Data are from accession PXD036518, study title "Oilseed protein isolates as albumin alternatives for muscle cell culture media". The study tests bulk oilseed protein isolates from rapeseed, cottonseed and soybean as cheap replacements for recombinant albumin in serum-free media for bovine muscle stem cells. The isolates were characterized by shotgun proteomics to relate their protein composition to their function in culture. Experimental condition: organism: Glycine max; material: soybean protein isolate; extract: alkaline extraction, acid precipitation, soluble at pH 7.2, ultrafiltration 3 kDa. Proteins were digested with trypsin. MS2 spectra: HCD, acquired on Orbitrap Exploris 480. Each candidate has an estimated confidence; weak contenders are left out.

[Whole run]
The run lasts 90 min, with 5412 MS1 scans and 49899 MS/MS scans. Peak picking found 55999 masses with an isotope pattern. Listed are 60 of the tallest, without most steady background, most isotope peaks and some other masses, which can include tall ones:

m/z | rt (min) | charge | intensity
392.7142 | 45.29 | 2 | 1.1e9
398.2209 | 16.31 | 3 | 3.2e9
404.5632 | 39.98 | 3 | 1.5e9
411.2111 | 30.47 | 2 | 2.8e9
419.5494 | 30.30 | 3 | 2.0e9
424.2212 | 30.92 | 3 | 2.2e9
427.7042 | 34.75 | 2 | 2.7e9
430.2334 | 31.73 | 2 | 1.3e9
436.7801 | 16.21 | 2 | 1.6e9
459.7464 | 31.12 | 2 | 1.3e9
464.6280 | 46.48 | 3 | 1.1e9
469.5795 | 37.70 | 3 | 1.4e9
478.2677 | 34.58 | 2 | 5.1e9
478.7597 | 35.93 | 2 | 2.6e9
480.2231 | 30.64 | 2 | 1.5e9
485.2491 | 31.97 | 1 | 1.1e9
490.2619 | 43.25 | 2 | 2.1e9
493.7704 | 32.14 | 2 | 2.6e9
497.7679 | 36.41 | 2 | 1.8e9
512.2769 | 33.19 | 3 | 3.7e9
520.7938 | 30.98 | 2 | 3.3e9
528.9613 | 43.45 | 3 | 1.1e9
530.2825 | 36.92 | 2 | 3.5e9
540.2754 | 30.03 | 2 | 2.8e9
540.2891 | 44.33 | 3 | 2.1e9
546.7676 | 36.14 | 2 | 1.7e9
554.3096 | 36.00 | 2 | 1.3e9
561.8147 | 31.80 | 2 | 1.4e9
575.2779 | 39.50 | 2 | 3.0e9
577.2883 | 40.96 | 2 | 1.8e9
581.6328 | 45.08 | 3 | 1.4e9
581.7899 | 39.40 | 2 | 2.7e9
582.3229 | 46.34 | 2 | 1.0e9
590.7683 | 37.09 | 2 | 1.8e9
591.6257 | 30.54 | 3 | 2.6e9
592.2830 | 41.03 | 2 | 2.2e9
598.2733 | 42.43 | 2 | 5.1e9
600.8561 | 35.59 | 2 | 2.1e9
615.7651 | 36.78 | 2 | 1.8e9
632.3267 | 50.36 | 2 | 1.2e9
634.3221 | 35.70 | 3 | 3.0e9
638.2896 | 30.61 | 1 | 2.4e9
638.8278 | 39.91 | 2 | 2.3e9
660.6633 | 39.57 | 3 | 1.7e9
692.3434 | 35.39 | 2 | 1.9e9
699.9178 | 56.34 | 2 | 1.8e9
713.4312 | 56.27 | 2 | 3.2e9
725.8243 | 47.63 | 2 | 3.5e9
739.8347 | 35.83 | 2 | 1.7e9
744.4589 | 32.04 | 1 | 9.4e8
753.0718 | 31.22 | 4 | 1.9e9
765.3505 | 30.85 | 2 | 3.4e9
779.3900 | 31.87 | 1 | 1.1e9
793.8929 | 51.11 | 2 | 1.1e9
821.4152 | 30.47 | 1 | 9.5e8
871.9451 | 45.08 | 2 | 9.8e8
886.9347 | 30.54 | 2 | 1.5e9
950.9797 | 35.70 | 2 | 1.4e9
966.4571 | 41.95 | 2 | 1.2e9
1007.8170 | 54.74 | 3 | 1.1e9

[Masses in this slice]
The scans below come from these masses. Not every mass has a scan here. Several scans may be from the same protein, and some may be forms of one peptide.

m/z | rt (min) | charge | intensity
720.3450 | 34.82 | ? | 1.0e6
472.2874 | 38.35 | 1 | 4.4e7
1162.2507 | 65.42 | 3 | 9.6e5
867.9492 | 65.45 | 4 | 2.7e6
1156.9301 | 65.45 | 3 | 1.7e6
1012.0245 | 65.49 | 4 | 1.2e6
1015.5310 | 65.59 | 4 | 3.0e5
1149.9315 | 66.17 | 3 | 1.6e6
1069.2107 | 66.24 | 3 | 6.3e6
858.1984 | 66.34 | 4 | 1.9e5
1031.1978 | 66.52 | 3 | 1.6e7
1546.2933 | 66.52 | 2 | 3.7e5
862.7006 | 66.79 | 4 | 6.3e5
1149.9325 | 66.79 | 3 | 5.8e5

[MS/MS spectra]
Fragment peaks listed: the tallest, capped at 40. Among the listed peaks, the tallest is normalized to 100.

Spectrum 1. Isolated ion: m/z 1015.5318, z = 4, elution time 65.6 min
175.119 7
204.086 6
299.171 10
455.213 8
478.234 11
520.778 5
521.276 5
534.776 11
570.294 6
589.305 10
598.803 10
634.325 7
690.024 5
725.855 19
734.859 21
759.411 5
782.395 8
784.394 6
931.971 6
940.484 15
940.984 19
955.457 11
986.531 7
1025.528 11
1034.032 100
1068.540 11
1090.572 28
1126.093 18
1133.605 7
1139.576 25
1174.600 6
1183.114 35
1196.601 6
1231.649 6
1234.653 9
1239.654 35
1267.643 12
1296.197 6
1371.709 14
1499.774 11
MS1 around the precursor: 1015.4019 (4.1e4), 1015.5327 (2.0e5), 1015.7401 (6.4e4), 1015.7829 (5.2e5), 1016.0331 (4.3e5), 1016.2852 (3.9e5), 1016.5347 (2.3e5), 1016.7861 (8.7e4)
Possible sequences:
#1 TNDRPSIGNLAGANSLLNALPEEVIQHTFNLK[Acetyl]SQQAR - 90%
Source protein: Glycinin G2 (GY2, P04405)
Annotated peaks: 175.119: y1+; 299.171: int(NLA); 455.213: int(PEEV); 478.234: b9++; 534.776: b10++; 570.294: b11++; 589.305: y5+; 598.803: b12++; 634.325: b13++; 725.855: b15-H2O++; 734.859: b15++; 759.411: y6+; 782.395: b16-H2O++; 784.394: b7+; 931.971: b19-NH3++; 940.484: b19++; 940.984: b19++ M+1; 955.457: b9+; 986.531: y8+; 1025.528: y17-NH3++; 1034.032: y17++; 1068.540: b10+; 1090.572: y18++; 1126.093: y19++; 1133.605: y9+; 1139.576: b11+; 1174.600: b23++; 1183.114: y20++; 1196.601: b12+; 1234.653: y10+; 1239.654: y21++; 1267.643: b13+; 1296.197: y22++; 1371.709: y11+; 1499.774: y12+

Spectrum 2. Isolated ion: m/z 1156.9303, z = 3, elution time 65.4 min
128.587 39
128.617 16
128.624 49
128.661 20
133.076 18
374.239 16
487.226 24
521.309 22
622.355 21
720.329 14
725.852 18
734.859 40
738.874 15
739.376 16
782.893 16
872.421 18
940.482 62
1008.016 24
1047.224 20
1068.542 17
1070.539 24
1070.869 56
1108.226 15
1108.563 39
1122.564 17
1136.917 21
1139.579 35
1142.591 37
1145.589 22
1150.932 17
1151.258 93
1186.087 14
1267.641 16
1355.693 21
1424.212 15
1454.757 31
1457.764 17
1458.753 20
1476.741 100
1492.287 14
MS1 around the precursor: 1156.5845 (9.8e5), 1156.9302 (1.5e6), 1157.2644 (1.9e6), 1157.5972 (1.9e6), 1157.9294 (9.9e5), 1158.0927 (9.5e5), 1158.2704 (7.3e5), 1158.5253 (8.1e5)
Possible sequences:
#1 TNDRPSIGNLAGANSLLNALPEEVIQHTFNLK with a sodium ion in place of a proton (+21.982 Da); the site is not settled - 40%
#2 another sequence or form - 60%
Source protein: Glycinin G2 (GY2, P04405), if the peptide is right
Annotated peaks: 374.239: y3+; 487.226: b4+; 521.309: y4+; 622.355: y5+; 725.852: b15-H2O++; 734.859: b15++; 738.874: y12++; 739.376: y12++ M+1; 782.893: b16-NH3++; 940.482: b19++; 1068.542: b10+; 1139.579: b11+; 1150.932: prec-H2O+++; 1151.258: prec-NH3+++; 1267.641: b13+; 1355.693: b26++; 1424.212: b27++; 1476.741: y12+

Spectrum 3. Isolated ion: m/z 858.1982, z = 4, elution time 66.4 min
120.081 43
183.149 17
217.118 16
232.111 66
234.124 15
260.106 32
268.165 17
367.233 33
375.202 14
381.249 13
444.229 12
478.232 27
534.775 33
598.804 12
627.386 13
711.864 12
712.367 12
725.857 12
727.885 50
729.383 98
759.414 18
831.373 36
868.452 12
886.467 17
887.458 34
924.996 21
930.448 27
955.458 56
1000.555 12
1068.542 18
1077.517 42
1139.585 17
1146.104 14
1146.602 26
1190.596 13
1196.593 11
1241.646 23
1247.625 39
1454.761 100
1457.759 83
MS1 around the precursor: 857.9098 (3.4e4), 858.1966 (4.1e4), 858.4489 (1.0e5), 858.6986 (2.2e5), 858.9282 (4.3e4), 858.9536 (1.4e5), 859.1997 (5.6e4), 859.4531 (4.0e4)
Possible sequences:
#1 TNDRPSIGNLAGANSLLN[Ammonia-loss]ALPEEVIQHTFNLK - 35%
#2 another sequence or form - 65%
Source protein: Glycinin G2 (GY2, P04405), if the peptide is right
Annotated peaks: 120.081: Imm-F; 375.202: int(FNL); 478.232: b9++; 534.775: b10++; 598.804: b12++; 725.857: b15-H2O++; 727.885: y12++; 759.414: y6+; 868.452: y15++; 924.996: y16++; 955.458: b9+; 1000.555: y8+; 1068.542: b10+; 1139.585: b11+; 1146.104: y21++; 1146.602: y21++ M+1; 1196.593: b12+; 1454.761: y12+

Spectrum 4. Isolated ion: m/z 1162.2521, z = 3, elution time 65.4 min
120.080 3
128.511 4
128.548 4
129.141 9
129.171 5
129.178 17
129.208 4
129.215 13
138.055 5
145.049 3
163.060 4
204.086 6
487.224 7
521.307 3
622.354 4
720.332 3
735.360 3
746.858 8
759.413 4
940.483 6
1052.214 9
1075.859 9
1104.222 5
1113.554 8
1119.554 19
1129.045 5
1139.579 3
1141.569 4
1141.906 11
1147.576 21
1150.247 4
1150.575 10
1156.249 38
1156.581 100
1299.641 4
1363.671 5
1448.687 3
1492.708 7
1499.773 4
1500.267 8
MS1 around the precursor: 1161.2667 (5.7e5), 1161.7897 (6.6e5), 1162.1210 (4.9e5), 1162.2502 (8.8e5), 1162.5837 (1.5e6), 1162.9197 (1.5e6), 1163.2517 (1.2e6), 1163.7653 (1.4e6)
Possible sequences:
#1 TNDRPSIGNLAGANSLLNALPEEVIQHTFNLK with a calcium ion in place of two protons (+37.947 Da); the site is not settled - 40%
#2 another sequence or form - 60%
Source protein: Glycinin G2 (GY2, P04405), if the peptide is right
Annotated peaks: 120.080: Imm-F; 487.224: b4+; 521.307: y4+; 622.354: y5+; 746.858: y12++; 759.413: y6+; 940.483: b19++; 1052.214: y29+++; 1129.045: b22++; 1139.579: b11+; 1156.249: prec-H2O+++; 1156.581: prec-NH3+++; 1299.641: b25++; 1363.671: b26++; 1492.708: y12+; 1499.773: y28++; 1500.267: y28++ M+1

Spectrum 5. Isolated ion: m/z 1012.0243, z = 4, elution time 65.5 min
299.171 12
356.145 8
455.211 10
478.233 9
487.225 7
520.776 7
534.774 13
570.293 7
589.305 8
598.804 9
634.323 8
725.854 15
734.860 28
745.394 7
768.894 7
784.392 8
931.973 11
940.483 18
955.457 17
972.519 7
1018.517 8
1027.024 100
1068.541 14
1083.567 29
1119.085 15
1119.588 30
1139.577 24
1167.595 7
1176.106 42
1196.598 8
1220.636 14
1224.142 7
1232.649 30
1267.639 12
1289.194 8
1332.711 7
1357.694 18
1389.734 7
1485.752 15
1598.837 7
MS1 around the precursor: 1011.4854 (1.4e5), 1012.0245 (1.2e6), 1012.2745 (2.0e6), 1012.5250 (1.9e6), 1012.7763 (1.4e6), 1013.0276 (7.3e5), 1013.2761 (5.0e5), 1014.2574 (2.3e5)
Against scan 1, the neutral mass is about 14.03 Da lighter. The peaks in common include scan 1's b11++, b12+, b12++, b13+, b13++, b15++, b19++ and y5+. Moved by the same mass: that scan's y6+ to 745.394, y8+ to 972.519, y9+ to 1119.588, y10+ to 1220.636, y11+ to 1357.694.
Possible sequences:
#1 TNDRPSIGNLAGANSLLNALPEEVIQHTFNLK[Formyl]SQQAR - 90%
Source protein: Glycinin G2 (GY2, P04405)
Annotated peaks: 299.171: int(NLA); 356.145: int(PEE); 455.211: int(PEEV); 478.233: b9++; 487.225: b4+; 534.774: b10++; 570.293: b11++; 589.305: y5+; 598.804: b12++; 634.323: b13++; 725.854: b15-H2O++; 734.860: b15++; 745.394: y6+; 784.392: b7+; 931.973: b19-NH3++; 940.483: b19++; 955.457: b9+; 972.519: y8+; 1018.517: y17-NH3++; 1027.024: y17++; 1068.541: b10+; 1083.567: y18++; 1119.085: y19++; 1119.588: y9+; 1139.577: b11+; 1167.595: y20-NH3++; 1176.106: y20++; 1196.598: b12+; 1220.636: y10+; 1232.649: y21++; 1267.639: b13+; 1289.194: y22++; 1332.711: y23++; 1357.694: y11+; 1389.734: y24++; 1485.752: y12+; 1598.837: y13+

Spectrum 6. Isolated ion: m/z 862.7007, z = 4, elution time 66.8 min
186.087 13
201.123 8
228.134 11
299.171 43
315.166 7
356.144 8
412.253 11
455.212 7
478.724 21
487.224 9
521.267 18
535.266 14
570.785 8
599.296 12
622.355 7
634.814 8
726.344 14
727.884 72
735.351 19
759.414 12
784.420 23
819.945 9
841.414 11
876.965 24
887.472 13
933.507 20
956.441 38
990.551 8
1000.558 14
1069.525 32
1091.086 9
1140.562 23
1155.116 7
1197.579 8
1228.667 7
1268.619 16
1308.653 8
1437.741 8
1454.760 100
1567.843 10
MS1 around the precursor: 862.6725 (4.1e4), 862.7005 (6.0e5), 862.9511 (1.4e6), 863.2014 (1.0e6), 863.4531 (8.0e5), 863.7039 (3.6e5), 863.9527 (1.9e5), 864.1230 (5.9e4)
Possible sequences:
#1 TNDRPSIGN[Deamidated]LAGANSLLNALPEEVIQHTFNLK - 98%
Source protein: Glycinin G2 (GY2, P04405)
Annotated peaks: 186.087: int(AN); 201.123: int(SI); 228.134: int(LN); 299.171: int(LNA); 315.166: int(NSL); 356.144: int(PEE); 412.253: int(LLNA); 455.212: int(PEEV); 478.724: b9++; 487.224: b4+; 535.266: b10++; 570.785: b11++; 599.296: b12++; 622.355: y5+; 634.814: b13++; 726.344: b15-H2O++; 727.884: y12++; 735.351: b15++; 759.414: y6+; 784.420: y13++; 819.945: y14++; 841.414: b8+; 876.965: y15++; 887.472: y7+; 933.507: y16++; 956.441: b9+; 1000.558: y8+; 1069.525: b10+; 1140.562: b11+; 1197.579: b12+; 1228.667: y10+; 1268.619: b13+; 1437.741: y12-NH3+; 1454.760: y12+; 1567.843: y13+

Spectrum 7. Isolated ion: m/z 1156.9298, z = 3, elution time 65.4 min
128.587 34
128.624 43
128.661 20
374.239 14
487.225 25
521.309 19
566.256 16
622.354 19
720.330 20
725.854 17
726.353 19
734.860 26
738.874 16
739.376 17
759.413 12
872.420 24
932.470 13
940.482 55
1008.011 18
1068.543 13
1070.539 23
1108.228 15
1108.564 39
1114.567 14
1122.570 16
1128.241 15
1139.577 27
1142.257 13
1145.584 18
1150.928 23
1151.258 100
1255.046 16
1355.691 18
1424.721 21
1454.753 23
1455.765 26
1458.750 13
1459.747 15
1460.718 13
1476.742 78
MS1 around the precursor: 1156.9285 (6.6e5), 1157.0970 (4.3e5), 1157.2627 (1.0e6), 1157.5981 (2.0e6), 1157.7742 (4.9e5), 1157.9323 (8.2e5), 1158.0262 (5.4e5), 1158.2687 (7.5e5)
Possible sequences:
#1 TNDRPSIGNLAGANSLLNALPEEVIQHTFNLK plus a sodium ion in place of a proton (+21.982 Da), site not determined - 40%
#2 another sequence or form - 60%
Source protein: Glycinin G2 (GY2, P04405), if the peptide is right
Annotated peaks: 374.239: y3+; 487.225: b4+; 521.309: y4+; 622.354: y5+; 725.854: b15-H2O++; 726.353: b15-NH3++; 734.860: b15++; 738.874: y12++; 739.376: y12++ M+1; 759.413: y6+; 940.482: b19++; 1068.543: b10+; 1139.577: b11+; 1150.928: prec-H2O+++; 1151.258: prec-NH3+++; 1355.691: b26++; 1476.742: y12+

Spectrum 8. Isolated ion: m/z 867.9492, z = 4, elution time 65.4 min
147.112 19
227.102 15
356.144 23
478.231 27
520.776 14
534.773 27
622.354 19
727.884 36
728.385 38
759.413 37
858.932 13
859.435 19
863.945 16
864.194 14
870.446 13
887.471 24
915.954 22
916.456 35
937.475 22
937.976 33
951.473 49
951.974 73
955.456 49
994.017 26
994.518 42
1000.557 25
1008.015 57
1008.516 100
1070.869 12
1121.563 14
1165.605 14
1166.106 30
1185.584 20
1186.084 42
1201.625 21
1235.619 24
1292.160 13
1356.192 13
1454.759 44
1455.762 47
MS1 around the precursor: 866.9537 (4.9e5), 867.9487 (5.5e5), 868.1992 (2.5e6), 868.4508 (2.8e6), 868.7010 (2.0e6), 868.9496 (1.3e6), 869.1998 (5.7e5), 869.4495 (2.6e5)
Possible sequences: unidentified

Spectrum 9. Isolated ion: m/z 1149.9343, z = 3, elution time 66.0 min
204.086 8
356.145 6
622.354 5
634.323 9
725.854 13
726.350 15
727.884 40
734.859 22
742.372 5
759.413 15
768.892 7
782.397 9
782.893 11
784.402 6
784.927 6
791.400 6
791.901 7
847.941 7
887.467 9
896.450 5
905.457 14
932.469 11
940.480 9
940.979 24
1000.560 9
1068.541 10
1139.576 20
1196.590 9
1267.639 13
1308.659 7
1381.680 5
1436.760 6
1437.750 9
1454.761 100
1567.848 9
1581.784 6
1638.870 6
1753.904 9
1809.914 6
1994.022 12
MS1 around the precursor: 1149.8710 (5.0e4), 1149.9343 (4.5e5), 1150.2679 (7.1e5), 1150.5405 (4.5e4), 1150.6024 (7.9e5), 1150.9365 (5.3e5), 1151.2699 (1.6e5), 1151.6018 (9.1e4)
Same neutral mass as scan 6, at another charge. A modification may sit on another residue here, which would move the fragments between the two sites. Recurring here: scan 6's y5+, y6+, y7+, y8+, y12+, y12++ and y13+.
Possible sequences:
#1 TNDRPSIGNLAGANSLLN[Deamidated]ALPEEVIQHTFNLK - 99%
Source protein: Glycinin G2 (GY2, P04405)
Annotated peaks: 356.145: int(PEE); 622.354: y5+; 634.323: b13++; 725.854: b15-H2O++; 726.350: b15-NH3++; 727.884: y12++; 734.859: b15++; 759.413: y6+; 782.397: b16-H2O++; 782.893: b16-NH3++; 784.402: b7+; 791.400: b16++; 791.901: b16++ M+1; 847.941: b17++; 887.467: y7+; 896.450: b18-H2O++; 905.457: b18++; 932.469: b19-NH3++; 940.979: b19++; 1000.560: y8+; 1068.541: b10+; 1139.576: b11+; 1196.590: b12+; 1267.639: b13+; 1381.680: b14+; 1436.760: y12-H2O+; 1437.750: y12-NH3+; 1454.761: y12+; 1567.848: y13+; 1581.784: b16+; 1638.870: y14+; 1753.904: y15+; 1809.914: b18+; 1994.022: b20+

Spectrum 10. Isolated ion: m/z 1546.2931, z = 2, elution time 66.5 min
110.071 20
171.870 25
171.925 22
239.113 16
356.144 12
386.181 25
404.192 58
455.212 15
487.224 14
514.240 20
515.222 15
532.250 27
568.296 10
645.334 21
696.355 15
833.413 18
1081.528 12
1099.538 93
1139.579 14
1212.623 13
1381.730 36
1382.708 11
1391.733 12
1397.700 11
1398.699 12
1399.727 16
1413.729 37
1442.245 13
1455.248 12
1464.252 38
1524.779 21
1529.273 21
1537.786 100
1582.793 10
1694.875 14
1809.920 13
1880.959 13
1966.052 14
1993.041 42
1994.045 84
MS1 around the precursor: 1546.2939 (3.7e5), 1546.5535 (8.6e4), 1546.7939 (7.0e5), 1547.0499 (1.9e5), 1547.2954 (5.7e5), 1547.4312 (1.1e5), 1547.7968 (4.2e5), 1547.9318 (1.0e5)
Compared with scan 5, this peptide measures about 953.50 Da lighter. Recurring here: that scan's b4+ and b11+. Shifted by that mass: scan 5's y11+ to 404.192 (y3+ here), y12+ to 532.250 (y4+ here), y13+ to 645.334 (y5+ here).
Possible sequences:
#1 TNDRPSIGNLAGANSLLNALPEEVIQHTF - 90%
Source protein: Glycinin G2 (GY2, P04405)
Annotated peaks: 110.071: Imm-H; 239.113: int(HT); 356.144: int(PEE); 386.181: y3-H2O+; 404.192: y3+; 455.212: int(PEEV); 487.224: b4+; 514.240: y4-H2O+; 515.222: y4-NH3+; 532.250: y4+; 568.296: int(PEEVI); 645.334: y5+; 696.355: int(PEEVIQ); 1081.528: y9-H2O+; 1099.538: y9+; 1139.579: b11+; 1212.623: y10+; 1397.700: y12+; 1398.699: y12+ M+1; 1455.248: b28-NH3++; 1537.786: prec-NH3++; 1694.875: b17+; 1993.041: b20+; 1994.045: b20+ M+1

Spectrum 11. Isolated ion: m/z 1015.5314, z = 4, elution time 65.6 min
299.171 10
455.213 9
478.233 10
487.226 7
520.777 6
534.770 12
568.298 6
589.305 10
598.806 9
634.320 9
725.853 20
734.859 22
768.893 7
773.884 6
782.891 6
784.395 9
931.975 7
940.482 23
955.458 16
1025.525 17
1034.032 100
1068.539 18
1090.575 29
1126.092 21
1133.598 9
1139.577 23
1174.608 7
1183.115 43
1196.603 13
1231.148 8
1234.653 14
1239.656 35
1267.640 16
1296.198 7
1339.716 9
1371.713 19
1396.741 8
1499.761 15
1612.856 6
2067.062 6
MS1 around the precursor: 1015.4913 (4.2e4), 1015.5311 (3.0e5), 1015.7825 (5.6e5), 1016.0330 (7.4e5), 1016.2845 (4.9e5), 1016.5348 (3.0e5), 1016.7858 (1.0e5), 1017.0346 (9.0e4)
The same precursor as scan 1 and at about the same time. The peaks in common include that scan's y11+, y12+, y17++, y18++, y19++, y20++, y21++ and y22++.
Possible sequences:
#1 TNDRPSIGNLAGANSLLNALPEEVIQHTFNLK[Acetyl]SQQAR - 90%
Source protein: Glycinin G2 (GY2, P04405)
Annotated peaks: 299.171: int(NLA); 455.213: int(PEEV); 478.233: b9++; 487.226: b4+; 534.770: b10++; 568.298: int(PEEVI); 589.305: y5+; 598.806: b12++; 634.320: b13++; 725.853: b15-H2O++; 734.859: b15++; 782.891: b16-NH3++; 784.395: b7+; 931.975: b19-NH3++; 940.482: b19++; 955.458: b9+; 1025.525: y17-NH3++; 1034.032: y17++; 1068.539: b10+; 1090.575: y18++; 1126.092: y19++; 1133.598: y9+; 1139.577: b11+; 1183.115: y20++; 1196.603: b12+; 1231.148: y21-NH3++; 1234.653: y10+; 1239.656: y21++; 1267.640: b13+; 1296.198: y22++; 1339.716: y23++; 1371.713: y11+; 1396.741: y24++; 1499.761: y12+; 1612.856: y13+; 2067.062: y17+

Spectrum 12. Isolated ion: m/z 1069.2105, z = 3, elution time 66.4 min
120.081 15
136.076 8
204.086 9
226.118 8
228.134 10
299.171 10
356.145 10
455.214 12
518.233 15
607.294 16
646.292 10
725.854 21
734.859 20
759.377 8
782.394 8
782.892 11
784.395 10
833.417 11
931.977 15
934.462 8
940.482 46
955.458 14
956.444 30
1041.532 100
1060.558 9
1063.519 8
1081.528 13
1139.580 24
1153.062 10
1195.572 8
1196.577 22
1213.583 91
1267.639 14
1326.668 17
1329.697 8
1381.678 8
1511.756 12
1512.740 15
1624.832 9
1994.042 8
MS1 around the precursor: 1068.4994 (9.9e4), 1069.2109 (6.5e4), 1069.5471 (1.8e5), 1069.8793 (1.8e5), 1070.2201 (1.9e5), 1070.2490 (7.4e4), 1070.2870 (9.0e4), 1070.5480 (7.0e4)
Relative to scan 10, this peptide measures about 114.04 Da heavier. Shared peaks include scan 10's b11+. Moved by the same mass: that scan's y3+ to 518.233 (y4+ here), y4+ to 646.292 (y5+ here), y5+ to 759.377 (y6+ here), y9+ to 1213.583 (y10+ here), y10+ to 1326.668 (y11+ here).
Possible sequences:
#1 TNDRPSIGNLAGANSLLNALPEEVIQHTFN - 90%
Source protein: Glycinin G2 (GY2, P04405)
Annotated peaks: 120.081: Imm-F; 228.134: int(NL); 299.171: int(NLA); 356.145: int(PEE); 455.214: int(PEEV); 518.233: y4+; 607.294: y10++; 646.292: y5+; 725.854: b15-H2O++; 734.859: b15++; 759.377: y6+; 782.394: b16-H2O++; 782.892: b16-NH3++; 784.395: b7+; 931.977: b19-NH3++; 940.482: b19++; 955.458: b9+; 1139.580: b11+; 1195.572: y10-H2O+; 1213.583: y10+; 1267.639: b13+; 1326.668: y11+; 1381.678: b14+; 1511.756: y13+; 1624.832: y14+

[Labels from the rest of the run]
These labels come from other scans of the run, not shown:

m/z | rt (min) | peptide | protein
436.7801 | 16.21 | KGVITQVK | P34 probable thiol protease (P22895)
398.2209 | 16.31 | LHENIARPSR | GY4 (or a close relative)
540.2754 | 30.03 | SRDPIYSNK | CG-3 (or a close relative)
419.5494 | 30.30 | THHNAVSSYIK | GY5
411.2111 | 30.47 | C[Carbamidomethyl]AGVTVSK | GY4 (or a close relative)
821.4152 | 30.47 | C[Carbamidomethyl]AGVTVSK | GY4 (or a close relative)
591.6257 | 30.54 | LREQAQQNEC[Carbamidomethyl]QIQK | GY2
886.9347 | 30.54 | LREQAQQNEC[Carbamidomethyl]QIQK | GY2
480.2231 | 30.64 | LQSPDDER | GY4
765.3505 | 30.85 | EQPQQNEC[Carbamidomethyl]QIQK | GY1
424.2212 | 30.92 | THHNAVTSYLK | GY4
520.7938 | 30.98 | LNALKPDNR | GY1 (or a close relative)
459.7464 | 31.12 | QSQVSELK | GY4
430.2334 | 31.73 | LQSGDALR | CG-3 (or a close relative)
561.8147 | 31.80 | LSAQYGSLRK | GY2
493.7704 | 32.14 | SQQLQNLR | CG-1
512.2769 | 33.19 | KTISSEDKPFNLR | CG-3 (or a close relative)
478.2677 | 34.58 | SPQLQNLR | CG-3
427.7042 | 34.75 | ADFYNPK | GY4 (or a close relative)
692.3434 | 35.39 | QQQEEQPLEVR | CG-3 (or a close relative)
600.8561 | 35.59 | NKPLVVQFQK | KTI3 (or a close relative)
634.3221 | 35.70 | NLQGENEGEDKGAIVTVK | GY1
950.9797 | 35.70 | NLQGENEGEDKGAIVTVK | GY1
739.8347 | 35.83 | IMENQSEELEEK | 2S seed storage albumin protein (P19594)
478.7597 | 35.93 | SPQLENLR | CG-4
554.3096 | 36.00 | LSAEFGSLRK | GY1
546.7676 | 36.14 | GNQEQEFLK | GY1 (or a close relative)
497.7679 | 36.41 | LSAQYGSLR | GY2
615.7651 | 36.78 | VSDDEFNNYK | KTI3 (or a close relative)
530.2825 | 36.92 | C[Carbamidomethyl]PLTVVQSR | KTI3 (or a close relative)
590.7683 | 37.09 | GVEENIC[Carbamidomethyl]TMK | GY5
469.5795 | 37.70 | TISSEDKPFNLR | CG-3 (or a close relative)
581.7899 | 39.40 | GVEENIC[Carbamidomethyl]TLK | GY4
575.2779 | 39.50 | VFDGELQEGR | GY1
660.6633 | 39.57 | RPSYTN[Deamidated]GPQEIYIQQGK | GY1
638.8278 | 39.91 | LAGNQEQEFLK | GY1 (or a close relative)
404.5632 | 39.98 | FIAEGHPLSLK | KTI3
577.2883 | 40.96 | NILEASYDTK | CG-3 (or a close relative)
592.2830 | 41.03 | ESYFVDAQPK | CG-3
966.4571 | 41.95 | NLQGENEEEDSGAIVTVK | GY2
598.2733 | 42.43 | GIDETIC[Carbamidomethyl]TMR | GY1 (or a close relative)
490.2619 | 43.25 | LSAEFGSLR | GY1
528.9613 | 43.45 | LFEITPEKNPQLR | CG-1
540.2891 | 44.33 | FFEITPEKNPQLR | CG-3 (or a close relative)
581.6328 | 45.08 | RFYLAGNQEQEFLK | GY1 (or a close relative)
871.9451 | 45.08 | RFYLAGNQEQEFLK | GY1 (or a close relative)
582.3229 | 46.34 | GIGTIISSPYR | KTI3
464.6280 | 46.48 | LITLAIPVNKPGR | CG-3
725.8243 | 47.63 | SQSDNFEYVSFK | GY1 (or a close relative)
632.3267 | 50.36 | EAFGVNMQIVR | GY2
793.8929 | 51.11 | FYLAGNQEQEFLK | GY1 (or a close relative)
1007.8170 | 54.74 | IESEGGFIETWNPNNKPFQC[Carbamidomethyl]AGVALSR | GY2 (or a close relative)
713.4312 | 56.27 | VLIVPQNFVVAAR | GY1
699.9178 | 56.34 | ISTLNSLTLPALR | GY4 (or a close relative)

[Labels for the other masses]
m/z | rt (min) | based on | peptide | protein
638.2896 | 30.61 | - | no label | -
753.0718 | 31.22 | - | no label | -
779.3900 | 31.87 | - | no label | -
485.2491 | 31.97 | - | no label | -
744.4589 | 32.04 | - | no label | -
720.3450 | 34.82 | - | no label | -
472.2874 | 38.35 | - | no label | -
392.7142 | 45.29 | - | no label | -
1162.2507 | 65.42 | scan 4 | TNDRPSIGNLAGANSLLNALPEEVIQHTFNLK with a calcium ion in place of two protons (+37.947 Da) (unlocalised) (only a guess) | GY2, if the peptide is right
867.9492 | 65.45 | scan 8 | no label | -
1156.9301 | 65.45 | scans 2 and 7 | TNDRPSIGNLAGANSLLNALPEEVIQHTFNLK plus a sodium ion in place of a proton (+21.982 Da), site not determined (only a guess) | GY2, if the peptide is right
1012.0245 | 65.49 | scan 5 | TNDRPSIGNLAGANSLLNALPEEVIQHTFNLK[Formyl]SQQAR | GY2
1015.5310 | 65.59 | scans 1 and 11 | TNDRPSIGNLAGANSLLNALPEEVIQHTFNLK[Acetyl]SQQAR | GY2
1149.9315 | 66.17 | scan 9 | TNDRPSIGNLAGANSLLN[Deamidated]ALPEEVIQHTFNLK | GY2
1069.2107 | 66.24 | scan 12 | TNDRPSIGNLAGANSLLNALPEEVIQHTFN | GY2
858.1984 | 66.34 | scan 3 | TNDRPSIGNLAGANSLLN[Ammonia-loss]ALPEEVIQHTFNLK (only a guess) | GY2, if the peptide is right
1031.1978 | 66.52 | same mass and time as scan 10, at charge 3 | TNDRPSIGNLAGANSLLNALPEEVIQHTF | GY2
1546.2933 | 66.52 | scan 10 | TNDRPSIGNLAGANSLLNALPEEVIQHTF | GY2
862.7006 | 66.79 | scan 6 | TNDRPSIGN[Deamidated]LAGANSLLNALPEEVIQHTFNLK | GY2
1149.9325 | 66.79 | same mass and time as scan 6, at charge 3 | TNDRPSIGN[Deamidated]LAGANSLLNALPEEVIQHTFNLK | GY2

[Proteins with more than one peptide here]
- Scans 1, 5, 6, 9, 10, 11 and 12: 4 peptides of Glycinin G2 (GY2, P04405). These scans cover residues 426-462 of its 485 residues. Scans 2, 3, 4 and 7 may belong here too.